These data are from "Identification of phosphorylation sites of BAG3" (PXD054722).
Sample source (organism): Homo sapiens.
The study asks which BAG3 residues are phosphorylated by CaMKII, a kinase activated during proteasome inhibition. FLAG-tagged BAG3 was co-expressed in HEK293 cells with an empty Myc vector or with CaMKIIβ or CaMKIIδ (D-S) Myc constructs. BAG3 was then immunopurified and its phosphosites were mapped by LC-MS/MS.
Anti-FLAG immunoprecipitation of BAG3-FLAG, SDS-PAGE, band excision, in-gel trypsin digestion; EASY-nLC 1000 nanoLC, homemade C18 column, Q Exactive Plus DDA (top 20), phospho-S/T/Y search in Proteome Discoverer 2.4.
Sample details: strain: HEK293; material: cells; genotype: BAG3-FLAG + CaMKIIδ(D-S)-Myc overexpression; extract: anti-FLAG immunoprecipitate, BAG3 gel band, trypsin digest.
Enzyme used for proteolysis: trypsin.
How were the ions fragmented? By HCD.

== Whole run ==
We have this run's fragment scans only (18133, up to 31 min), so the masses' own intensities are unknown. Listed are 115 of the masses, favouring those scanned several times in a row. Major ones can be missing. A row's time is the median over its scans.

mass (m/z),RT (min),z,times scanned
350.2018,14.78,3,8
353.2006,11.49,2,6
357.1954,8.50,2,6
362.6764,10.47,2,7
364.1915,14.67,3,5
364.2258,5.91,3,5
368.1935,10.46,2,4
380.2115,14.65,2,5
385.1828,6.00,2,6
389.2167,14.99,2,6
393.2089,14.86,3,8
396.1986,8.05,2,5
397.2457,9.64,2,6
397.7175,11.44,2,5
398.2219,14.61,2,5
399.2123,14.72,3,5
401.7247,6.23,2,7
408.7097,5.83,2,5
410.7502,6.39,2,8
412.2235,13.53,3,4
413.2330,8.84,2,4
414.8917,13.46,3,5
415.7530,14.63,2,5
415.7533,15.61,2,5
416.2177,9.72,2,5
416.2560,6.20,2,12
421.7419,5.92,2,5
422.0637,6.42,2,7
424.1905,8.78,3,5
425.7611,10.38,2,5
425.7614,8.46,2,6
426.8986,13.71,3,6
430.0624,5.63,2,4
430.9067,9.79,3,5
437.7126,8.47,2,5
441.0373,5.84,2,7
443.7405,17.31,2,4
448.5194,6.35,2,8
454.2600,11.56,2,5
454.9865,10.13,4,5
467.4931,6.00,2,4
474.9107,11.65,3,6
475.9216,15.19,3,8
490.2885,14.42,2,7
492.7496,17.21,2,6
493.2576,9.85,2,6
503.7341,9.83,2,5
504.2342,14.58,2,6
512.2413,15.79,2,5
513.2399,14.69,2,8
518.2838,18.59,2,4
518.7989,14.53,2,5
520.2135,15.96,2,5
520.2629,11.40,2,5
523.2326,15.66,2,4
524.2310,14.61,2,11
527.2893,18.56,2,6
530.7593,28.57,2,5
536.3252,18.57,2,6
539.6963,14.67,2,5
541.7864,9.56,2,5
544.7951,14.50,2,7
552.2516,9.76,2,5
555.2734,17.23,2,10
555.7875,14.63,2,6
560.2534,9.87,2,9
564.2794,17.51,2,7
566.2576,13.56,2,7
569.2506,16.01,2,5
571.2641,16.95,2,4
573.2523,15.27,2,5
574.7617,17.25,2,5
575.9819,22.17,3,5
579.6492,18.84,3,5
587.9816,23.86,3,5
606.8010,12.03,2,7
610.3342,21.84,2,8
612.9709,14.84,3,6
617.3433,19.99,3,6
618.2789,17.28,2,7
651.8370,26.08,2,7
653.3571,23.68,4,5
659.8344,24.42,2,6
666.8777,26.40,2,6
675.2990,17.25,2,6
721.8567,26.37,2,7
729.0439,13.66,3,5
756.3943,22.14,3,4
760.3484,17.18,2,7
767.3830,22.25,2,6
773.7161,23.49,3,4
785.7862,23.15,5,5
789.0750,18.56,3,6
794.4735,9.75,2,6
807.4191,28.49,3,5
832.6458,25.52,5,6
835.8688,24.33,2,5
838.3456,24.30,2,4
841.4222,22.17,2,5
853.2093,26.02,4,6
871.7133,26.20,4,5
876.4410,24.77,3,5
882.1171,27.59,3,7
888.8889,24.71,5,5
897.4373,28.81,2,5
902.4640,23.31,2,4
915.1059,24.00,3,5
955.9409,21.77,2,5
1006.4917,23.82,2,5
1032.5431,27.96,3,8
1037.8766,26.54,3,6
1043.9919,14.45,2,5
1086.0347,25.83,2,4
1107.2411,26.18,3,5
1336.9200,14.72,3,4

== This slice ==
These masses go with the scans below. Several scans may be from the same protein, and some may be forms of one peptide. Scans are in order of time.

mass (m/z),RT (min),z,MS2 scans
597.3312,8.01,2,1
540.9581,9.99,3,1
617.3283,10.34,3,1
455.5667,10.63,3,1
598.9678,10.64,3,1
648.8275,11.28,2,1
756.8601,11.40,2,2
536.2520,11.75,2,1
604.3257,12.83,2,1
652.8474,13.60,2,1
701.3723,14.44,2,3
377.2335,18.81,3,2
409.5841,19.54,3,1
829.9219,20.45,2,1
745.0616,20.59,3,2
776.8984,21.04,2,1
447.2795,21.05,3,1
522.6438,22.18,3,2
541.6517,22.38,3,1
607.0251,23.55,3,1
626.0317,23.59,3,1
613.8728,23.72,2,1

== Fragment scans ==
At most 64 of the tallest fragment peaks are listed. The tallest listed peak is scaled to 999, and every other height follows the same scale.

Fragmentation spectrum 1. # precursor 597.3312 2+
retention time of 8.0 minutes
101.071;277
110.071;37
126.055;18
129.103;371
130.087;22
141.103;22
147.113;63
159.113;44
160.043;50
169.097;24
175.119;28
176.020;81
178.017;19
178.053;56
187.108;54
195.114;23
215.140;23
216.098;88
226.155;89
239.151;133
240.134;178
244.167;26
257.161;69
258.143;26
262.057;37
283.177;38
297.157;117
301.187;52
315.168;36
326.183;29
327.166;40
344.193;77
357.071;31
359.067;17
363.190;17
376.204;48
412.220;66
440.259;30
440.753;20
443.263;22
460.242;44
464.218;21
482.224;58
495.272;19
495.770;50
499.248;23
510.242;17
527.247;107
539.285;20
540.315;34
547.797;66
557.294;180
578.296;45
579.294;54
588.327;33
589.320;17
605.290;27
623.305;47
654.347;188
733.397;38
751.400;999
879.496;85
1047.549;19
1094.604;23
Interpreted peaks: [(751.400, "y(7)"), (129.103, "y(1)-H2O"), (101.071, "immonium Q"), (654.347, "y(6)"), (557.294, "y(5)"), (297.157, "b(3)-H2O"), (226.155, "internal-KP"), (216.098, "internal-SQ"), (879.496, "y(8)"), (344.193, "internal-SQK"), (257.161, "internal-QK"), (547.797, "y(10) 2+"), (147.113, "y(1)"), (187.108, "b(2)"), (495.770, "y(9)-NH3 2+"), (376.204, "y(7) 2+"), (159.113, "a(2)"), (460.242, "y(4)"), (733.397, "y(7)-H2O"), (315.168, "b(3)"), (540.315, "b(5)"), (588.327, "p-H2O 2+"), (326.183, "internal-SQK-H2O"), (258.143, "y(2)-H2O"), (169.097, "b(2)-H2O"), (195.114, "internal-PP"), (130.087, "y(1)-NH3"), (443.263, "b(4)"), (539.285, "y(5)-H2O"), (495.272, "y(9)-H2O 2+"), (1047.549, "b(10)"), (363.190, "y(3)")]
Plausible peptides:
1. VSQKPPPPSEK, probability 99%

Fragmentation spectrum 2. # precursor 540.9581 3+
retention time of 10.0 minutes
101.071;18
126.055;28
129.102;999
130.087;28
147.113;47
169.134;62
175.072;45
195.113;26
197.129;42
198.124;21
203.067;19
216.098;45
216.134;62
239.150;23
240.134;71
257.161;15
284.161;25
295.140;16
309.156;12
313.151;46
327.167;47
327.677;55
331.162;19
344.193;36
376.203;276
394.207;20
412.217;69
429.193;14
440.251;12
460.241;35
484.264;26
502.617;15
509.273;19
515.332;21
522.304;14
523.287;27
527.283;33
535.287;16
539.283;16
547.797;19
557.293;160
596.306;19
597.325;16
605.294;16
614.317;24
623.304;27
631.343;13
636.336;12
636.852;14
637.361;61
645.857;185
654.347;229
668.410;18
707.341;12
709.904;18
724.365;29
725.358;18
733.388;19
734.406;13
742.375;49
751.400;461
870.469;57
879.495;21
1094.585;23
Relative to scan 1, this peptide measures about 427.20 Da heavier. Recurring here: scan 1's y(1), y(4), y(5), y(6), y(7), y(7) 2+, y(8) and y(10) 2+. Moved by the same mass: scan 1's b(2) to 614.317 (b(6) here), b(3) to 742.375 (b(7) here), b(4) to 870.469 (b(8) here).
Interpreted peaks: [(129.102, "y(1)-H2O"), (751.400, "y(7)"), (376.203, "y(7) 2+"), (654.347, "y(6)"), (645.857, "y(12) 2+"), (557.293, "y(5)"), (412.217, "internal-PVSQ"), (216.134, "internal-SK"), (169.134, "internal-PV-CO"), (870.469, "b(8)"), (327.677, "y(6) 2+"), (742.375, "b(7)"), (147.113, "y(1)"), (313.151, "b(3)-H2O"), (216.098, "internal-SQ"), (175.072, "a(2)"), (197.129, "internal-PV"), (344.193, "internal-SQK"), (460.241, "y(4)"), (527.283, "b(5)"), (724.365, "b(7)-H2O"), (130.087, "y(1)-NH3"), (484.264, "b(9) 2+"), (195.113, "internal-PP"), (284.161, "internal-PVS"), (614.317, "b(6)"), (1094.585, "y(10)"), (879.495, "y(8)"), (198.124, "internal-SK-H2O"), (203.067, "b(2)"), (509.273, "b(5)-H2O"), (596.306, "b(6)-H2O"), (547.797, "y(10) 2+"), (331.162, "b(3)"), (733.388, "y(7)-H2O"), (709.904, "y(13) 2+"), (101.071, "immonium Q"), (539.283, "y(5)-H2O"), (605.294, "internal-PPPPSE"), (535.287, "p-NH3 3+"), (597.325, "y(11) 2+"), (257.161, "internal-QK"), (502.617, "y(14) 3+"), (636.852, "y(12)-H2O 2+"), (636.336, "y(6)-H2O"), (440.251, "y(8) 2+")]
Plausible peptides:
1. DSKPVSQKPPPPSEK, probability 99%

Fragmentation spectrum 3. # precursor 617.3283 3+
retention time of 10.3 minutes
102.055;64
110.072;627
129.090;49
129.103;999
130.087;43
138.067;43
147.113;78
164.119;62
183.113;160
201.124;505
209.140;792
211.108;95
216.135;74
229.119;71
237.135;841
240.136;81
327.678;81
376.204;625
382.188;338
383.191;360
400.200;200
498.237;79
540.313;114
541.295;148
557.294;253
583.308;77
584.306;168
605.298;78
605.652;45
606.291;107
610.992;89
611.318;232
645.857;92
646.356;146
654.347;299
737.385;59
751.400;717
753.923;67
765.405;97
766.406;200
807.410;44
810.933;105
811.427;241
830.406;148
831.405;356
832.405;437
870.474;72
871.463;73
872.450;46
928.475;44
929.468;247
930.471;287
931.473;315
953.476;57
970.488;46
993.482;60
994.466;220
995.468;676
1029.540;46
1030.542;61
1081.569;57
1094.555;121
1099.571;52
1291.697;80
Interpreted peaks: [(129.103, "y(1)-H2O"), (751.400, "y(7)"), (376.204, "y(7) 2+"), (201.124, "a(2)"), (654.347, "y(6)"), (557.294, "y(5)"), (611.318, "p-NH3 3+"), (646.356, "y(12) 2+ M+1"), (540.313, "internal-PVSQK"), (810.933, "y(15) 2+"), (211.108, "b(2)-H2O"), (645.857, "y(12) 2+"), (610.992, "p-H2O 3+"), (327.678, "y(6) 2+"), (147.113, "y(1)"), (605.298, "internal-PPPPSE"), (229.119, "b(2)"), (102.055, "a(1)"), (737.385, "b(7)-H2O"), (970.488, "b(9)"), (130.087, "y(1)-NH3")]
Plausible peptides:
1. EVDSKPVSQKPPPPSEK picked at isotope +1, probability 40%
2. EVDSKPVSQ(deam)KPPPPSEK, probability 35%

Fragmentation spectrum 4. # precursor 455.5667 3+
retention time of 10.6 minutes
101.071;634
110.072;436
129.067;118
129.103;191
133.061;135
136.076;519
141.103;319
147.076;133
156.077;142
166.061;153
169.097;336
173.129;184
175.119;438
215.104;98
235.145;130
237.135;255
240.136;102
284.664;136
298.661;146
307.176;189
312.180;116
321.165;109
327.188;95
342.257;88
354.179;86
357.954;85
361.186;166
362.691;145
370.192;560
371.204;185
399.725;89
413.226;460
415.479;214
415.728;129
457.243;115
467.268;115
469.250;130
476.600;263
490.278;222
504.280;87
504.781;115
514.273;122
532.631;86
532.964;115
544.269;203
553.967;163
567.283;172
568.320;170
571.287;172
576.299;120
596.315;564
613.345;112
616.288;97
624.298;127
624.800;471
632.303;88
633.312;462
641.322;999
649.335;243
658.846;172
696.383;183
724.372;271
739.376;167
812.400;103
Interpreted peaks: [(641.322, "y(5)"), (101.071, "immonium Q"), (596.315, "b(5)"), (624.800, "y(10)-NH3 2+"), (633.312, "y(10) 2+"), (413.226, "y(3)"), (175.119, "y(1)"), (110.072, "immonium H"), (724.372, "b(6)"), (544.269, "y(4)"), (371.204, "b(3)"), (696.383, "a(6)"), (567.283, "y(9)-NH3 2+"), (568.320, "a(5)"), (298.661, "b(5) 2+"), (362.691, "b(6) 2+"), (624.298, "y(5)-NH3"), (312.180, "y(2)"), (321.165, "y(5) 2+"), (215.104, "b(2)"), (354.179, "b(3)-NH3")]
Plausible peptides:
1. VDRPQQPMTHR, probability 99%

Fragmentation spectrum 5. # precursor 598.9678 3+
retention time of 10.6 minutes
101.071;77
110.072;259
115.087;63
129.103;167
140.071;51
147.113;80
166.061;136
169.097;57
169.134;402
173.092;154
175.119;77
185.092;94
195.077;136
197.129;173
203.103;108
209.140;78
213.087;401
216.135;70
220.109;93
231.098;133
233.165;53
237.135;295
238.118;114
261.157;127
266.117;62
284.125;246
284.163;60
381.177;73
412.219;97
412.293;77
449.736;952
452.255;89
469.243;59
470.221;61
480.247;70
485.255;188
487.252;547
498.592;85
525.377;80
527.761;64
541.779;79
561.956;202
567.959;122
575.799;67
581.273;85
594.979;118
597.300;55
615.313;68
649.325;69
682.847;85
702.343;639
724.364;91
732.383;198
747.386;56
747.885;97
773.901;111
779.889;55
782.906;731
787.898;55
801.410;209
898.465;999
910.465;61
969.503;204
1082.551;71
Interpreted peaks: [(782.906, "y(15) 2+"), (213.087, "b(2)-H2O"), (284.125, "b(3)-H2O"), (173.092, "y(2)"), (231.098, "b(2)"), (773.901, "y(15)-H2O 2+"), (203.103, "a(2)"), (412.219, "internal-PVSQ"), (747.885, "y(14) 2+ M+1"), (498.592, "y(14) 3+"), (541.779, "y(10) 2+"), (101.071, "immonium Q"), (381.177, "b(4)-H2O"), (1082.551, "y(10)"), (480.247, "b(5)-H2O"), (649.325, "y(12) 2+"), (284.163, "y(3)-NH3"), (469.243, "internal-PENK"), (747.386, "y(14) 2+")]
Plausible peptides:
1. ETAPVSQPENKPESKPG, probability 90%

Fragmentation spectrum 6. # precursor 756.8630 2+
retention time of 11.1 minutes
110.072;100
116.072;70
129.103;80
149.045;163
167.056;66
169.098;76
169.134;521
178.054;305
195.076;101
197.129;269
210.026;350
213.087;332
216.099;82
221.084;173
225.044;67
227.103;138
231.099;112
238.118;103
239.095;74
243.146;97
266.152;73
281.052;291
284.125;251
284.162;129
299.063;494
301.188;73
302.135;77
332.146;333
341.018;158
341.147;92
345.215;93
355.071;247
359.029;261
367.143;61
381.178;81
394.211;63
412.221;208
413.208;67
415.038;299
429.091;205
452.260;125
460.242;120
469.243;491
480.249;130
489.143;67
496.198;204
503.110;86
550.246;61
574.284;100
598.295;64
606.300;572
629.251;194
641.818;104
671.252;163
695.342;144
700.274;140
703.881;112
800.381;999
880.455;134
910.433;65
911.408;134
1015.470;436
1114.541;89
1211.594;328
Relative to scan 5, this peptide measures about 282.17 Da lighter. The peaks in common include scan 5's b(2). Moved by the same mass, divided by the ion's charge: that scan's y(10) to 800.381 (y(7) here), y(14) 2+ to 606.300 (y(11) 2+ here), y(15) 2+ to 641.818 (y(12) 2+ here).
Interpreted peaks: [(800.381, "y(7)"), (606.300, "y(11) 2+"), (469.243, "internal-PENK"), (1015.470, "y(9)"), (332.146, "y(3)"), (213.087, "b(2)-H2O"), (1211.594, "y(11)"), (284.125, "b(3)-H2O"), (412.221, "internal-PVSQ"), (695.342, "b(7)-H2O"), (911.408, "y(8)-NH3"), (480.249, "b(5)-H2O"), (284.162, "internal-PVS"), (460.242, "y(4)"), (231.099, "b(2)"), (641.818, "y(12) 2+"), (574.284, "y(5)"), (341.147, "internal-PEN"), (1114.541, "y(10)"), (381.178, "b(4)-H2O"), (302.135, "b(3)"), (266.152, "internal-PVS-H2O"), (910.433, "y(8)-H2O")]
Plausible peptides:
1. ETAPVSQPENKPES, probability 99%

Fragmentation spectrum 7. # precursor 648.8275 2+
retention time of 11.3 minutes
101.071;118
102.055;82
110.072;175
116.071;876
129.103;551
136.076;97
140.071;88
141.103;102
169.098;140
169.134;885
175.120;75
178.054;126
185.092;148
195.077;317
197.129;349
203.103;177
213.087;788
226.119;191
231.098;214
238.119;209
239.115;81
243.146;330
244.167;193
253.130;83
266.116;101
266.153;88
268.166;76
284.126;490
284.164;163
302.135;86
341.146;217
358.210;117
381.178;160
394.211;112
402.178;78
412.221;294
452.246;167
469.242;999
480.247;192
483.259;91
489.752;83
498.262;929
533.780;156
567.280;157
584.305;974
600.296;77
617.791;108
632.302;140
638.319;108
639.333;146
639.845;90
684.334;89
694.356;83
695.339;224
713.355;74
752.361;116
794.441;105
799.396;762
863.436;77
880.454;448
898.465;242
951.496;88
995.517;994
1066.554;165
Against scan 6, the neutral mass is about 216.07 Da lighter. Recurring here: scan 6's b(2) and b(3). Moved by the same mass: that scan's y(3) to 116.071 (y(1) here), y(4) to 244.167 (y(2) here), y(5) to 358.210 (y(3) here), y(7) to 584.305 (y(5) here), y(9) to 799.396 (y(7) here).
Interpreted peaks: [(469.242, "y(4)-H2O"), (995.517, "y(9)"), (584.305, "y(5)"), (498.262, "b(5)"), (169.134, "internal-PV-CO"), (116.071, "y(1)"), (213.087, "b(2)-H2O"), (799.396, "y(7)"), (284.126, "b(3)-H2O"), (880.454, "y(8)-H2O"), (197.129, "internal-PV"), (243.146, "internal-NK"), (412.221, "internal-PVSQ"), (898.465, "y(8)"), (695.339, "b(7)-H2O"), (341.146, "internal-PEN"), (231.098, "b(2)"), (244.167, "y(2)"), (480.247, "b(5)-H2O"), (226.119, "internal-QP"), (203.103, "a(2)"), (1066.554, "y(10)"), (381.178, "b(4)-H2O"), (567.280, "b(6)-H2O"), (533.780, "y(10) 2+"), (169.098, "internal-AP"), (101.071, "immonium Q"), (358.210, "y(3)"), (638.319, "internal-PVSQPE"), (141.103, "internal-AP-CO"), (302.135, "b(3)"), (694.356, "y(6)-H2O"), (489.752, "y(9)-NH3 2+"), (102.055, "a(1)"), (268.166, "internal-APV"), (713.355, "b(7)")]
Plausible peptides:
1. ETAPVSQPENKP, probability 99%

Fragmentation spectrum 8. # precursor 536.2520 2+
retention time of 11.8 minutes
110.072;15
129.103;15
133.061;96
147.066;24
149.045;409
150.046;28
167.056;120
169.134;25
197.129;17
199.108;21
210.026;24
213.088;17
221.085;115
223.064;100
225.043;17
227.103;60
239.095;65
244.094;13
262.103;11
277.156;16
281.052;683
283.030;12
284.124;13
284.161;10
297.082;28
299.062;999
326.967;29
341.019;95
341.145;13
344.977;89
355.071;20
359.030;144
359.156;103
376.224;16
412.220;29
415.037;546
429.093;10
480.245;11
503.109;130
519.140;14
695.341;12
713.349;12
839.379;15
Compared with scan 7, this peptide measures about 225.15 Da lighter. Recurring here: that scan's b(7). Shifted by that mass: scan 7's y(3) to 133.061 (y(1) here), y(5) to 359.156 (y(3) here).
Interpreted peaks: [(359.156, "y(3)"), (133.061, "y(1)"), (213.088, "b(2)-H2O"), (244.094, "y(2)-H2O"), (341.145, "y(3)-H2O"), (284.124, "b(3)-H2O"), (695.341, "b(7)-H2O"), (713.349, "b(7)"), (480.245, "b(5)-H2O"), (262.103, "y(2)")]
Plausible peptides:
1. ETAPVSQPEN, probability 75%

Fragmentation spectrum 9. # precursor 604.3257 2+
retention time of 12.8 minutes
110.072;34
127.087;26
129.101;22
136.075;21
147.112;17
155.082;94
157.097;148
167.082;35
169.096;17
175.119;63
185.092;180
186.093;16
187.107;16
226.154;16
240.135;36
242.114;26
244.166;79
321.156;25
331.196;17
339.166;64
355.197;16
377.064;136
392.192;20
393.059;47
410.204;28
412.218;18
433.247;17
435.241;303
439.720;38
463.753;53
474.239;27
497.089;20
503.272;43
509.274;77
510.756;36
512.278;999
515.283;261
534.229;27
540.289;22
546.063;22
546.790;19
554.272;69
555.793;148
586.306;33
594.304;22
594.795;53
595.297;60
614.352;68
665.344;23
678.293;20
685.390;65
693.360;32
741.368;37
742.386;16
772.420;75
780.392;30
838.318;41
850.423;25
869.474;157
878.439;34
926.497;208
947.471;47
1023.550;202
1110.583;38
Interpreted peaks: [(512.278, "y(11) 2+"), (435.241, "y(9) 2+"), (515.283, "y(5)"), (926.497, "y(10)"), (1023.550, "y(11)"), (185.092, "b(2)"), (869.474, "y(9)"), (555.793, "y(12) 2+"), (157.097, "a(2)"), (155.082, "internal-PG"), (244.166, "y(2)"), (509.274, "internal-PGPSAV"), (772.420, "y(8)"), (614.352, "y(6)"), (685.390, "y(7)"), (339.166, "b(4)"), (463.753, "y(10) 2+"), (503.272, "y(11)-H2O 2+"), (1110.583, "y(12)"), (167.082, "b(2)-H2O"), (693.360, "b(8)"), (410.204, "internal-PGPSA"), (127.087, "internal-PG-CO"), (242.114, "internal-SPG"), (321.156, "b(4)-H2O"), (129.101, "y(1)-H2O"), (546.790, "y(12)-H2O 2+"), (147.112, "y(1)"), (331.196, "y(3)"), (355.197, "internal-PSAV"), (226.154, "y(2)-H2O")]
Plausible peptides:
1. PSPGPSAVPSSPK, probability 90%

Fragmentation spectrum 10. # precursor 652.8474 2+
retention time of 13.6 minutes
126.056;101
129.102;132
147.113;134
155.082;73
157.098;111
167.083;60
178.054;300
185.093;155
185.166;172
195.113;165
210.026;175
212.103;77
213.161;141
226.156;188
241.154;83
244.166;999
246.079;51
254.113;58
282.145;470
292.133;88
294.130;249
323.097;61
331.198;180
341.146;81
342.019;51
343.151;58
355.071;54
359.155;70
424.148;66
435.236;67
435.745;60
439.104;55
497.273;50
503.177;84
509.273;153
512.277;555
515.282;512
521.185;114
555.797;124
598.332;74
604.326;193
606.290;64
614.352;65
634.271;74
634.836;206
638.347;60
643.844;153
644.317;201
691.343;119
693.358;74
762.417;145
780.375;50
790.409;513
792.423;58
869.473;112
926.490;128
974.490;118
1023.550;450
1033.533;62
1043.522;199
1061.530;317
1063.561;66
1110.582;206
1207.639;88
Compared with scan 9, the neutral mass is about 97.04 Da heavier. Recurring here: that scan's y(6), y(9), y(9) 2+, y(10), y(11), y(11) 2+, y(12) and y(12) 2+. Shifted by that mass: that scan's b(8) to 790.409 (b(9) here).
Interpreted peaks: [(244.166, "y(2)"), (512.277, "y(11) 2+"), (790.409, "b(9)"), (515.282, "y(5)"), (282.145, "b(3)"), (1023.550, "y(11)"), (1061.530, "b(12)"), (1110.582, "y(12)"), (1043.522, "b(12)-H2O"), (604.326, "y(13) 2+"), (226.156, "y(2)-H2O"), (331.198, "y(3)"), (195.113, "b(2)"), (185.093, "internal-PS"), (509.273, "internal-PGPSAV"), (643.844, "p-H2O 2+"), (762.417, "a(9)"), (147.113, "y(1)"), (129.102, "y(1)-H2O"), (926.490, "y(10)"), (555.797, "y(12) 2+"), (691.343, "b(8)"), (974.490, "b(11)"), (869.473, "y(9)"), (157.098, "internal-PS-CO"), (1207.639, "y(13)"), (155.082, "internal-PG"), (435.236, "y(9) 2+"), (614.352, "y(6)"), (1033.533, "a(12)"), (167.083, "internal-PS-H2O"), (497.273, "y(5)-H2O")]
Plausible peptides:
1. PPSPGPSAVPSSPK, probability 99%

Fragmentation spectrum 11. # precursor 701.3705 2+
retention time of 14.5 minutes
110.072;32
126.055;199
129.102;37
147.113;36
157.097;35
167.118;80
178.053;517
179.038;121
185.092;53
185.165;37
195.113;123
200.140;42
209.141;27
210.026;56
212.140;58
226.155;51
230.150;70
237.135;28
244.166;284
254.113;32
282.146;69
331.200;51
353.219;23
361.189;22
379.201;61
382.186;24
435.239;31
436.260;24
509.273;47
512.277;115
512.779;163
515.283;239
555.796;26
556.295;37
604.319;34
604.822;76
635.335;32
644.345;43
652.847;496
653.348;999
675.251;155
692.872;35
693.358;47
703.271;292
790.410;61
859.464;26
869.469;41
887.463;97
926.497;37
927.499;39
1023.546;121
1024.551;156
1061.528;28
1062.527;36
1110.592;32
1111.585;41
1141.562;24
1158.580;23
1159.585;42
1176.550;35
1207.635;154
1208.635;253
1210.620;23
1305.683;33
Against scan 10, the neutral mass is about 97.05 Da heavier. Shared peaks include scan 10's y(9) 2+, y(10), y(11), y(11) 2+, y(12), y(12) 2+, y(13) and y(13) 2+. Shifted by that mass: scan 10's b(3) to 379.201 (b(4) here), b(9) to 887.463 (b(10) here), b(12) to 1158.580 (b(13) here).
Interpreted peaks: [(652.847, "y(14) 2+"), (244.166, "y(2)"), (515.283, "y(5)"), (1207.635, "y(13)"), (195.113, "b(2)"), (1023.546, "y(11)"), (512.277, "y(11) 2+"), (887.463, "b(10)"), (167.118, "a(2)"), (282.146, "internal-PPS"), (379.201, "b(4)"), (226.155, "y(2)-H2O"), (331.200, "y(3)"), (509.273, "internal-PGPSAV"), (869.469, "y(9)"), (927.499, "y(10) M+1"), (129.102, "y(1)-H2O"), (926.497, "y(10)"), (147.113, "y(1)"), (604.319, "y(13) 2+"), (1110.592, "y(12)"), (435.239, "y(9) 2+"), (555.796, "y(12) 2+"), (859.464, "a(10)"), (1158.580, "b(13)"), (361.189, "b(4)-H2O")]
Plausible peptides:
1. PPPSPGPSAVPSSPK, probability 99%

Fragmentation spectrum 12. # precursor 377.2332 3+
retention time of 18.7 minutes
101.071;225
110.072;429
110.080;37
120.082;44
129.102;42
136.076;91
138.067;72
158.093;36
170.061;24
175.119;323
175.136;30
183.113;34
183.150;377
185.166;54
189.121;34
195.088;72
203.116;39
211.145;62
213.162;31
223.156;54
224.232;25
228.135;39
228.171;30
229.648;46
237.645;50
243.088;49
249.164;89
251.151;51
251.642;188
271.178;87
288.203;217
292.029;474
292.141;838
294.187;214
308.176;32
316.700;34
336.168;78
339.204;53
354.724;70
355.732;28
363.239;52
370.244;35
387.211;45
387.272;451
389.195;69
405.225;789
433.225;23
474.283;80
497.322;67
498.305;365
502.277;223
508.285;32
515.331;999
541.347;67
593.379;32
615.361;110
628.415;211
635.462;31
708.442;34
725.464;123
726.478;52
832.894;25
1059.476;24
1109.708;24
Interpreted peaks: [(515.331, "y(4)"), (292.141, "b(3)"), (405.225, "b(4)"), (387.272, "y(3)"), (110.072, "immonium H"), (183.150, "internal-IP-CO"), (498.305, "y(4)-NH3"), (175.119, "y(1)"), (101.071, "immonium Q"), (502.277, "b(5)"), (288.203, "y(2)"), (628.415, "y(5)"), (251.642, "b(5) 2+"), (725.464, "y(6)"), (615.361, "b(6)"), (271.178, "y(2)-NH3"), (474.283, "a(5)"), (195.088, "internal-GH"), (354.724, "y(6)-NH3 2+"), (497.322, "y(4)-H2O"), (211.145, "internal-IP"), (223.156, "internal-HI-CO"), (185.166, "internal-VI-CO"), (339.204, "internal-PIQ"), (363.239, "y(6) 2+"), (251.151, "internal-HI"), (387.211, "b(4)-H2O"), (228.135, "internal-QV"), (203.116, "b(4) 2+"), (158.093, "y(1)-NH3"), (370.244, "y(3)-NH3"), (708.442, "y(6)-NH3"), (213.162, "internal-VI")]
Plausible peptides:
1. PGHIPIQVIR, probability 99%

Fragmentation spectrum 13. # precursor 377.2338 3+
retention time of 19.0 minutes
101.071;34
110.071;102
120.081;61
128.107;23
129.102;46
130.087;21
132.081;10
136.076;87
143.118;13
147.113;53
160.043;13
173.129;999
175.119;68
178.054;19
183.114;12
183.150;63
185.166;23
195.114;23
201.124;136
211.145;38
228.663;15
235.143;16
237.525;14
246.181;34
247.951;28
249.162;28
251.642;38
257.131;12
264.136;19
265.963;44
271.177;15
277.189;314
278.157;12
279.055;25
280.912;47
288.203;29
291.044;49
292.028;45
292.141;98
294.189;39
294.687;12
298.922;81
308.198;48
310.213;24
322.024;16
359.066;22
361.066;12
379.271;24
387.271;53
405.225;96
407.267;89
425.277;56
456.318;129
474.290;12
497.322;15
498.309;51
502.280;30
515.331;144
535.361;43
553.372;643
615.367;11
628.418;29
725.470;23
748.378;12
Same precursor as scan 12 and at about the same time. Recurring here: that scan's b(5) 2+, b(6), y(1), y(2), y(3), y(4), y(5) and y(6).
Interpreted peaks: [(515.331, "y(4)"), (110.071, "immonium H"), (292.141, "b(3)"), (405.225, "b(4)"), (175.119, "y(1)"), (387.271, "y(3)"), (498.309, "y(4)-NH3"), (251.642, "b(5) 2+"), (101.071, "immonium Q"), (502.280, "b(5)"), (628.418, "y(5)"), (288.203, "y(2)"), (725.470, "y(6)"), (271.177, "y(2)-NH3"), (497.322, "y(4)-H2O"), (615.367, "b(6)")]
Plausible peptides:
1. PGHIPIQVIR, probability 99%

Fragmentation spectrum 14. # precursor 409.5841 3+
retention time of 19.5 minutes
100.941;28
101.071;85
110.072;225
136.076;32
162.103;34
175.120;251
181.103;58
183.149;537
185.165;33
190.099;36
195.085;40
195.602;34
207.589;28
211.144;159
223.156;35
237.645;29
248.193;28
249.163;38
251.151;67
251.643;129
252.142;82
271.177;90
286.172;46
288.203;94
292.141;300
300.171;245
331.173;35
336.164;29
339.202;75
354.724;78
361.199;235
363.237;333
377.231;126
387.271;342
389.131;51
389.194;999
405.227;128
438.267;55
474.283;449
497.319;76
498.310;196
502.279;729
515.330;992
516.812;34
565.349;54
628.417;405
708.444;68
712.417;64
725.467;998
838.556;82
Against scan 13, the neutral mass is about 97.05 Da heavier. Recurring here: that scan's y(1), y(2), y(3), y(4), y(5) and y(6). Shifted by that mass, divided by the ion's charge: scan 13's b(3) to 389.194 (b(4) here), b(4) to 502.279 (b(5) here), b(5) 2+ to 300.171 (b(6) 2+ here), b(6) to 712.417 (b(7) here).
Interpreted peaks: [(389.194, "b(4)"), (725.467, "y(6)"), (515.330, "y(4)"), (502.279, "b(5)"), (183.149, "internal-IP-CO"), (474.283, "a(5)"), (628.417, "y(5)"), (387.271, "y(3)"), (363.237, "y(6) 2+"), (292.141, "internal-PGH"), (175.120, "y(1)"), (300.171, "b(6) 2+"), (361.199, "a(4)"), (110.072, "immonium H"), (498.310, "y(4)-NH3"), (211.144, "internal-IP"), (251.643, "b(5) 2+"), (405.227, "internal-PGHI"), (288.203, "y(2)"), (271.177, "y(2)-NH3"), (101.071, "immonium Q"), (838.556, "y(7)"), (354.724, "y(6)-NH3 2+"), (497.319, "y(4)-H2O"), (339.202, "internal-PIQ"), (708.444, "y(6)-NH3"), (251.151, "internal-HI"), (712.417, "b(7)"), (565.349, "y(10) 2+"), (223.156, "internal-HI-CO"), (516.812, "y(9) 2+")]
Plausible peptides:
1. PPGHIPIQVIR, probability 99%

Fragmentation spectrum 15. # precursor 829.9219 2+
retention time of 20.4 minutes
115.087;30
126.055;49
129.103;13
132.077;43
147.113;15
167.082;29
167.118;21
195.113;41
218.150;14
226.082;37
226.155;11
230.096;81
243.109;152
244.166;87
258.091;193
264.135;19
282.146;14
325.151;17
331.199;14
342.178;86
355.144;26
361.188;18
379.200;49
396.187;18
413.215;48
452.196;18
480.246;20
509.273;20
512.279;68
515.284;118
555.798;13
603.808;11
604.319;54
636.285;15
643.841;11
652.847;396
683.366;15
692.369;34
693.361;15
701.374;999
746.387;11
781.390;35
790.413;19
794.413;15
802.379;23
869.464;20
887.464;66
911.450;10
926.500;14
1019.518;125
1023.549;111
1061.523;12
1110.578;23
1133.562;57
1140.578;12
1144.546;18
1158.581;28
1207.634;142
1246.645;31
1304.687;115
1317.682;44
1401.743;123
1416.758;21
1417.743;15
Compared with scan 11, the neutral mass is about 257.10 Da heavier. The peaks in common include scan 11's y(10), y(11), y(11) 2+, y(12), y(12) 2+, y(13), y(13) 2+ and y(14) 2+. Moved by the same mass: that scan's b(10) to 1144.546 (b(12) here).
Interpreted peaks: [(701.374, "y(15) 2+"), (652.847, "y(14) 2+"), (258.091, "b(2)"), (1207.634, "y(13)"), (1401.743, "y(15)"), (515.284, "y(5)"), (1304.687, "y(14)"), (1023.549, "y(11)"), (244.166, "y(2)"), (230.096, "a(2)"), (512.279, "y(11) 2+"), (604.319, "y(13) 2+"), (379.200, "internal-PPPS"), (195.113, "internal-PP"), (781.390, "y(16) 2+"), (692.369, "y(15)-H2O 2+"), (355.144, "b(3)"), (1110.578, "y(12)"), (167.118, "internal-PP-CO"), (509.273, "internal-PGPSAV"), (264.135, "internal-PPS-H2O"), (1144.546, "b(12)"), (452.196, "b(4)"), (147.113, "y(1)"), (636.285, "b(6)"), (331.199, "y(3)"), (926.500, "y(10)"), (282.146, "internal-PPS"), (129.103, "y(1)-H2O"), (555.798, "y(12) 2+"), (643.841, "y(14)-H2O 2+"), (226.155, "y(2)-H2O")]
Plausible peptides:
1. PC(cam)PPPSPGPSAVPSSPK, probability 90%

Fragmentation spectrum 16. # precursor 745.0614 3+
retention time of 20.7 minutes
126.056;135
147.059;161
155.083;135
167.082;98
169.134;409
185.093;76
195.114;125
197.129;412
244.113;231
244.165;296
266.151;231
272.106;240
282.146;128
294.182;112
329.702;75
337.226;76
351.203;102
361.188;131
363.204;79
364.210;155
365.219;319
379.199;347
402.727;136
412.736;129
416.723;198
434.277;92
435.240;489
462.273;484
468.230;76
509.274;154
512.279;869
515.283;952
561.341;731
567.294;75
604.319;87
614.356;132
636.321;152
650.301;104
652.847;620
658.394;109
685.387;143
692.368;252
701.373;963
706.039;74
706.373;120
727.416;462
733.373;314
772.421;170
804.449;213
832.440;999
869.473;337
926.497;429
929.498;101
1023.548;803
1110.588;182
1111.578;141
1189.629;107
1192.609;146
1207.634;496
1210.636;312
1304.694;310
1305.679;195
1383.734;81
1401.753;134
Relative to scan 15, this peptide measures about 574.33 Da heavier. Shared peaks include that scan's y(11) 2+, y(12), y(13), y(13) 2+, y(14), y(14) 2+, y(15) and y(15) 2+. Moved by the same mass: that scan's b(2) to 832.440 (b(8) here), b(3) to 929.498 (b(9) here), b(6) to 1210.636 (b(12) here).
Interpreted peaks: [(832.440, "b(8)"), (701.373, "y(15) 2+"), (515.283, "y(5)"), (512.279, "y(11) 2+"), (1023.548, "y(11)"), (561.341, "b(6)"), (652.847, "y(14) 2+"), (1207.634, "y(13)"), (435.240, "y(9) 2+"), (462.273, "b(5)"), (926.497, "y(10)"), (197.129, "b(2)"), (169.134, "a(2)"), (379.199, "internal-PPPS"), (869.473, "y(9)"), (365.219, "b(4)"), (1210.636, "b(12)"), (1304.694, "y(14)"), (244.165, "y(2)"), (692.368, "y(15)-H2O 2+"), (272.106, "internal-PC(pam)"), (266.151, "internal-PPA"), (244.113, "internal-PC(pam)-CO"), (804.449, "a(8)"), (1110.588, "y(12)"), (772.421, "y(8)"), (509.274, "internal-PGPSAV"), (636.321, "internal-PAPVPC(pam)"), (685.387, "y(7)"), (155.083, "internal-PG"), (1401.753, "y(15)"), (614.356, "y(6)"), (282.146, "internal-PPS"), (195.114, "internal-PP"), (294.182, "b(3)"), (658.394, "b(7)"), (1189.629, "y(13)-H2O"), (650.301, "internal-PC(pam)PPPS"), (929.498, "b(9)"), (167.082, "internal-PS-H2O"), (434.277, "a(5)"), (604.319, "y(13) 2+"), (1383.734, "y(15)-H2O"), (363.204, "internal-PPAP"), (468.230, "internal-PVPC(pam)"), (185.093, "internal-PS"), (337.226, "a(4)")]
Plausible peptides:
1. VPPAPVPC(pam)PPPSPGPSAVPSSPK, probability 85%

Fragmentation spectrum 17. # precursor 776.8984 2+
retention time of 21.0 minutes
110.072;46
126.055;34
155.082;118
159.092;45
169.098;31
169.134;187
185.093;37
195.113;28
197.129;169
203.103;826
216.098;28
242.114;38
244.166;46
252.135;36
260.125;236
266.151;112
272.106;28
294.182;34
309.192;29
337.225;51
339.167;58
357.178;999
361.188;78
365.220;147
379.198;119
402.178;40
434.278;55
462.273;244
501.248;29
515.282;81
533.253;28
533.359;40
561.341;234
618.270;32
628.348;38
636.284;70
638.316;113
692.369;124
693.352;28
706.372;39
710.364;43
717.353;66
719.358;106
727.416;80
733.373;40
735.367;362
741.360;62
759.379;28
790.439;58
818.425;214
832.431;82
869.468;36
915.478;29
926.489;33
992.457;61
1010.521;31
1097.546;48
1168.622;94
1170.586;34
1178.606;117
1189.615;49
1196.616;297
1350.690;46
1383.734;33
Relative to scan 16, the neutral mass is about 680.38 Da lighter. Recurring here: that scan's b(2), b(3), b(4), b(5) and b(6).
Interpreted peaks: [(357.178, "y(4)"), (203.103, "y(2)"), (735.367, "y(8)"), (1196.616, "b(12)"), (462.273, "b(5)"), (260.125, "y(3)"), (561.341, "b(6)"), (818.425, "b(8)"), (169.134, "a(2)"), (197.129, "b(2)"), (365.220, "b(4)"), (379.198, "internal-PPPS"), (155.082, "internal-PG"), (1178.606, "b(12)-H2O"), (638.316, "y(7)"), (266.151, "internal-PPA"), (1168.622, "a(12)"), (636.284, "internal-PC(cam)PPPS"), (717.353, "y(8)-H2O"), (992.457, "y(10)"), (339.167, "y(4)-H2O"), (434.278, "a(5)"), (337.225, "a(4)"), (1350.690, "b(14)"), (242.114, "y(3)-H2O"), (185.093, "y(2)-H2O"), (252.135, "internal-PGP"), (294.182, "b(3)"), (169.098, "internal-PA"), (915.478, "b(9)"), (195.113, "internal-PP")]
Plausible peptides:
1. VPPAPVPC(cam)PPPSPGPS, probability 99%

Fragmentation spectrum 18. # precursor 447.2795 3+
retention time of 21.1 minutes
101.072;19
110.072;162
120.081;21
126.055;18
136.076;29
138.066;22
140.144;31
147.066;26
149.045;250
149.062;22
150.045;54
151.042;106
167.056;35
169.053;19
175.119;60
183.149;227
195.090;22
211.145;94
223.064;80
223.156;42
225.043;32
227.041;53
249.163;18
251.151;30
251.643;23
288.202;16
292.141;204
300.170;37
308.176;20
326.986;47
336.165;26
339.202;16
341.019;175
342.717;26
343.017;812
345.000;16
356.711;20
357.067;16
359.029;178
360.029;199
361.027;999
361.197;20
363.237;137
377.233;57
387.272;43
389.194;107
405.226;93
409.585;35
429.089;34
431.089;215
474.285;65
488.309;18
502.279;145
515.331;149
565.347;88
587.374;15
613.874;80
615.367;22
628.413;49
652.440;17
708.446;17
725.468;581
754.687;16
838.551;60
Compared with scan 14, this peptide measures about 113.09 Da heavier. The peaks in common include scan 14's y(2), y(3), y(4), y(5), y(6), y(6) 2+, y(7) and y(10) 2+. Moved by the same mass, divided by the ion's charge: that scan's b(4) to 502.279 (b(5) here), b(5) to 615.367 (b(6) here), b(6) 2+ to 356.711 (b(7) 2+ here).
Interpreted peaks: [(725.468, "y(6)"), (183.149, "a(2)"), (292.141, "internal-PGH"), (110.072, "immonium H"), (515.331, "y(4)"), (502.279, "b(5)"), (363.237, "y(6) 2+"), (389.194, "internal-PPGH"), (211.145, "b(2)"), (405.226, "internal-PGHI"), (565.347, "y(10) 2+"), (613.874, "y(11) 2+"), (474.285, "a(5)"), (838.551, "y(7)"), (175.119, "y(1)"), (377.233, "y(10) 3+"), (628.413, "y(5)"), (387.272, "y(3)"), (409.585, "y(11) 3+"), (251.643, "b(5) 2+"), (615.367, "b(6)"), (356.711, "b(7) 2+"), (101.072, "immonium Q"), (488.309, "y(8) 2+"), (708.446, "y(6)-NH3"), (288.202, "y(2)"), (339.202, "internal-PIQ")]
Plausible peptides:
1. LPPGHIPIQVIR, probability 99%

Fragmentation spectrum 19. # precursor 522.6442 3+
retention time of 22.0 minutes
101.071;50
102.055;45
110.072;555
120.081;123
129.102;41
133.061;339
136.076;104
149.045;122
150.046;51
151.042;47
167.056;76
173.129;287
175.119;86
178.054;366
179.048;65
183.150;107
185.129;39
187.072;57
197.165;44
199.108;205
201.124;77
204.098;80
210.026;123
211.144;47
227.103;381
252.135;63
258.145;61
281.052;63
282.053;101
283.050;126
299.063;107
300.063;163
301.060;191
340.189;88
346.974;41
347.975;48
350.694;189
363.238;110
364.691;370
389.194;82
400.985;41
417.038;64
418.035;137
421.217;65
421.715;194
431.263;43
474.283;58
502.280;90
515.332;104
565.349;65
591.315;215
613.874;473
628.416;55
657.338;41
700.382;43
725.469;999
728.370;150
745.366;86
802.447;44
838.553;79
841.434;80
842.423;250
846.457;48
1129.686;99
Against scan 18, the neutral mass is about 226.09 Da heavier. The peaks in common include that scan's y(1), y(4), y(5), y(6), y(6) 2+, y(7), y(10) 2+ and y(11) 2+. Shifted by that mass, divided by the ion's charge: scan 18's b(5) to 728.370 (b(7) here), b(5) 2+ to 364.691 (b(7) 2+ here).
Interpreted peaks: [(725.469, "y(6)"), (110.072, "immonium H"), (613.874, "y(11) 2+"), (227.103, "b(2)"), (364.691, "b(7) 2+"), (591.315, "b(6)"), (199.108, "a(2)"), (728.370, "b(7)"), (363.238, "y(6) 2+"), (183.150, "internal-LP-CO"), (515.332, "y(4)"), (1129.686, "y(10)"), (502.280, "internal-PPGHI"), (340.189, "b(3)"), (175.119, "y(1)"), (389.194, "internal-PPGH"), (838.553, "y(7)"), (565.349, "y(10) 2+"), (252.135, "internal-PPG"), (628.416, "y(5)"), (101.071, "immonium Q"), (211.144, "internal-LP"), (102.055, "immonium E"), (700.382, "a(7)")]
Plausible peptides:
1. PELPPGHIPIQVIR, probability 99%

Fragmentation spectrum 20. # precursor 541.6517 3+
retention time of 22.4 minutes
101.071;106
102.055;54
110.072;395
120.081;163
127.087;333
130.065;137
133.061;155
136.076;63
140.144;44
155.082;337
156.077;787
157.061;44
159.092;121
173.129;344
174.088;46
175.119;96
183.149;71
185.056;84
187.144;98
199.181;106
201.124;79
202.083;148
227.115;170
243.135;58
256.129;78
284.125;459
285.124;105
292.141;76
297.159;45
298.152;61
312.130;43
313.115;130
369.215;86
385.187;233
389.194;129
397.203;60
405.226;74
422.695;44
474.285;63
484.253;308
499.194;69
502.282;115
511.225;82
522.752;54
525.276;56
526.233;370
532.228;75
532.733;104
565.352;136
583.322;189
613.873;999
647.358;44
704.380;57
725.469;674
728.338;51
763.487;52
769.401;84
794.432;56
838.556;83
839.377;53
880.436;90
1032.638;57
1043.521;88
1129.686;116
Compared with scan 19, the neutral mass is about 57.02 Da heavier. Recurring here: that scan's y(1), y(6), y(7), y(10), y(10) 2+ and y(11) 2+. Moved by the same mass: scan 19's b(2) to 284.125 (b(3) here).
Interpreted peaks: [(613.873, "y(11) 2+"), (725.469, "y(6)"), (284.125, "b(3)"), (110.072, "immonium H"), (155.082, "b(2)"), (127.087, "a(2)"), (565.352, "y(10) 2+"), (389.194, "internal-PPGH"), (1129.686, "y(10)"), (502.282, "internal-PPGHI"), (101.071, "immonium Q"), (175.119, "y(1)"), (838.556, "y(7)"), (256.129, "a(3)"), (292.141, "internal-PGH"), (405.226, "internal-PGHI"), (1032.638, "y(9)"), (102.055, "immonium E")]
Plausible peptides:
1. GPELPPGHIPIQVIR, probability 99%

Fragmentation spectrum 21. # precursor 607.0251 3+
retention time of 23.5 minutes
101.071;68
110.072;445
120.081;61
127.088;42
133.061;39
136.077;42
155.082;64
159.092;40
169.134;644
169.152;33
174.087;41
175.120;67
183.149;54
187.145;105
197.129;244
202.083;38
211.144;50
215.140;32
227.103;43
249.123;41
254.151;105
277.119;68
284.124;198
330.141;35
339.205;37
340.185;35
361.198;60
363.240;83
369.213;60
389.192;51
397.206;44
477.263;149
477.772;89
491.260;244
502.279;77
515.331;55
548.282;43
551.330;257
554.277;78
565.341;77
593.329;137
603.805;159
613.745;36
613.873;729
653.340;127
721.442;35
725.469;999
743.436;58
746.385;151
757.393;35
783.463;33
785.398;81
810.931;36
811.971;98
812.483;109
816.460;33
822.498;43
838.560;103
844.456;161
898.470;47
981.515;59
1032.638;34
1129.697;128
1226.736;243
Relative to scan 20, this peptide measures about 196.12 Da heavier. Shared peaks include scan 20's y(1), y(6), y(7), y(9), y(10), y(10) 2+ and y(11) 2+.
Interpreted peaks: [(725.469, "y(6)"), (613.873, "y(11) 2+"), (169.134, "a(2)"), (110.072, "immonium H"), (491.260, "b(10) 2+"), (197.129, "b(2)"), (1226.736, "y(11)"), (284.124, "internal-GPE"), (844.456, "b(9)"), (593.329, "b(6)"), (1129.697, "y(10)"), (254.151, "b(3)"), (838.560, "y(7)"), (811.971, "y(15) 2+"), (363.240, "y(6) 2+"), (565.341, "y(10) 2+"), (502.279, "internal-PPGHI"), (101.071, "immonium Q"), (175.120, "y(1)"), (155.082, "internal-GP"), (981.515, "b(10)"), (515.331, "y(4)"), (183.149, "internal-LP-CO"), (389.192, "internal-PPGH"), (211.144, "internal-LP"), (397.206, "internal-GPEL"), (227.103, "internal-PE"), (127.088, "internal-GP-CO"), (339.205, "internal-PIQ"), (340.185, "internal-PEL"), (1032.638, "y(9)"), (783.463, "y(14) 2+"), (816.460, "a(9)")]
Plausible peptides:
1. PVGPELPPGHIPIQVIR, probability 99%

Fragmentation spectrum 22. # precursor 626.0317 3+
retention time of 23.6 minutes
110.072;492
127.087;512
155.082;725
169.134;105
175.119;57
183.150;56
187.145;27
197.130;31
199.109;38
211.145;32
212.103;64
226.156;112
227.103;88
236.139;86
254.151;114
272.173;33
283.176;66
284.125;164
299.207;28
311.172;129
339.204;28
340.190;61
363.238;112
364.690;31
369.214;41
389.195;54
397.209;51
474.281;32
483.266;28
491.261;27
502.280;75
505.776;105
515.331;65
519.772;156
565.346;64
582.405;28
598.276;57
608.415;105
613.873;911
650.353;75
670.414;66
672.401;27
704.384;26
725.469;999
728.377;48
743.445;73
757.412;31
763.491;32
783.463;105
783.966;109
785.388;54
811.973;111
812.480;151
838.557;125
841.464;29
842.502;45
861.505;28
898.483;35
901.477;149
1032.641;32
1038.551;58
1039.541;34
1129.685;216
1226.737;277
Compared with scan 21, the neutral mass is about 57.02 Da heavier. Recurring here: scan 21's y(7), y(9), y(10), y(10) 2+, y(11), y(11) 2+, y(14) 2+ and y(15) 2+. Shifted by that mass, divided by the ion's charge: that scan's b(2) to 254.151 (b(3) here), b(3) to 311.172 (b(4) here), b(6) to 650.353 (b(7) here), b(9) to 901.477 (b(10) here), b(10) 2+ to 519.772 (b(11) 2+ here).
Interpreted peaks: [(725.469, "y(6)"), (613.873, "y(11) 2+"), (155.082, "b(2)"), (127.087, "a(2)"), (110.072, "immonium H"), (1226.737, "y(11)"), (1129.685, "y(10)"), (284.125, "internal-GPE"), (519.772, "b(11) 2+"), (812.480, "y(15) 2+ M+1"), (901.477, "b(10)"), (311.172, "b(4)"), (838.557, "y(7)"), (254.151, "b(3)"), (226.156, "a(3)"), (363.238, "y(6) 2+"), (811.973, "y(15) 2+"), (783.966, "y(14) 2+ M+1"), (169.134, "internal-PV-CO"), (783.463, "y(14) 2+"), (227.103, "internal-PE"), (236.139, "b(3)-H2O"), (650.353, "b(7)"), (502.280, "internal-PPGHI"), (283.176, "a(4)"), (670.414, "y(12) 2+"), (515.331, "y(4)"), (565.346, "y(10) 2+"), (340.190, "internal-PEL"), (175.119, "y(1)"), (183.150, "internal-LP-CO"), (389.195, "internal-PPGH"), (397.209, "internal-GPEL"), (199.109, "internal-PE-CO"), (1032.641, "y(9)"), (211.145, "internal-LP"), (197.130, "internal-PV"), (861.505, "y(16) 2+"), (339.204, "internal-PIQ")]
Plausible peptides:
1. GPVGPELPPGHIPIQVIR, probability 99%

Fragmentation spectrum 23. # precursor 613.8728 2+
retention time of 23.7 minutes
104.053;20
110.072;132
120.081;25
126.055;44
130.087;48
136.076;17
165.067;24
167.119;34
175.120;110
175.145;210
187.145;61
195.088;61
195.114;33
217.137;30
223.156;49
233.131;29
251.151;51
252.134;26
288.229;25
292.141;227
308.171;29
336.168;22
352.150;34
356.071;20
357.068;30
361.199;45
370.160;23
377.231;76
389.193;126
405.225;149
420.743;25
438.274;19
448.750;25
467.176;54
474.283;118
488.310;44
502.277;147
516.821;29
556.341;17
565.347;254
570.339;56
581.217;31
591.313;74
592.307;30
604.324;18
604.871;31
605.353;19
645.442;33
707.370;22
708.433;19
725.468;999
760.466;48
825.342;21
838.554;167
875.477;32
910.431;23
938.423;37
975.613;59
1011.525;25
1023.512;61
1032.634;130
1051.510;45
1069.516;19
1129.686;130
The same neutral mass as scan 14, in a different charge state, but 4 min later. The peaks in common include that scan's b(4), b(5), y(1), y(6), y(7), y(9) 2+ and y(10) 2+.
Interpreted peaks: [(725.468, "y(6)"), (565.347, "y(10) 2+"), (292.141, "internal-PGH"), (838.554, "y(7)"), (405.225, "internal-PGHI"), (502.277, "b(5)"), (110.072, "immonium H"), (1129.686, "y(10)"), (1032.634, "y(9)"), (389.193, "b(4)"), (474.283, "a(5)"), (175.120, "y(1)"), (195.088, "internal-GH"), (975.613, "y(8)"), (251.151, "internal-HI"), (223.156, "internal-HI-CO"), (361.199, "a(4)"), (488.310, "y(8) 2+"), (167.119, "a(2)"), (195.114, "b(2)"), (604.871, "p-H2O 2+"), (516.821, "y(9) 2+"), (308.171, "internal-GHI"), (252.134, "b(3)"), (420.743, "b(8) 2+"), (438.274, "internal-PIQV")]
Plausible peptides:
1. PPGHIPIQVIR, probability 99%

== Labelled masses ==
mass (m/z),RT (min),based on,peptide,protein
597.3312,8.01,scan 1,VSQKPPPPSEK,BAG3
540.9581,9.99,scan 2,DSKPVSQKPPPPSEK,BAG3
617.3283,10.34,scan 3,EVDSKPVSQKPPPPSEK picked at isotope +1 (only a guess),"BAG3, if the peptide is right"
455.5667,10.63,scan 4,VDRPQQPMTHR,BAG3
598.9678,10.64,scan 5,ETAPVSQPENKPESKPG,BAG3
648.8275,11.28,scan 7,ETAPVSQPENKP,BAG3
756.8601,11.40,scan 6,ETAPVSQPENKPES,BAG3
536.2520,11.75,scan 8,ETAPVSQPEN (uncertain),"BAG3, if the peptide is right"
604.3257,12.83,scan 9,PSPGPSAVPSSPK,BAG3
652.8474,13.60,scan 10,PPSPGPSAVPSSPK,BAG3
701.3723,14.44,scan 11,PPPSPGPSAVPSSPK,BAG3
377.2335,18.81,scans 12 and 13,PGHIPIQVIR,BAG3
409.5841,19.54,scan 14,PPGHIPIQVIR,BAG3
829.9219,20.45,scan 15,PC(cam)PPPSPGPSAVPSSPK,BAG3
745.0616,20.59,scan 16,VPPAPVPC(pam)PPPSPGPSAVPSSPK,BAG3
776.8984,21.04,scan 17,VPPAPVPC(cam)PPPSPGPS,BAG3
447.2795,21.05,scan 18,LPPGHIPIQVIR,BAG3
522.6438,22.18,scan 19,PELPPGHIPIQVIR,BAG3
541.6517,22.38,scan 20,GPELPPGHIPIQVIR,BAG3
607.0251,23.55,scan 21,PVGPELPPGHIPIQVIR,BAG3
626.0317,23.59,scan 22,GPVGPELPPGHIPIQVIR,BAG3
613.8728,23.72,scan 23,PPGHIPIQVIR,BAG3

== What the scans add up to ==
- Scans 1, 2, 4, 5, 6, 7, 9, 10, 11, 12, 13, 14, 15, 16, 17, 18, 19, 20, 21, 22 and 23: 19 peptides of BAG family molecular chaperone regulator 3 (BAG3, O95817). These scans cover residues 299-343, 347-361 and 366-388 of its 575 residues. Scans 3 and 8 may belong here too.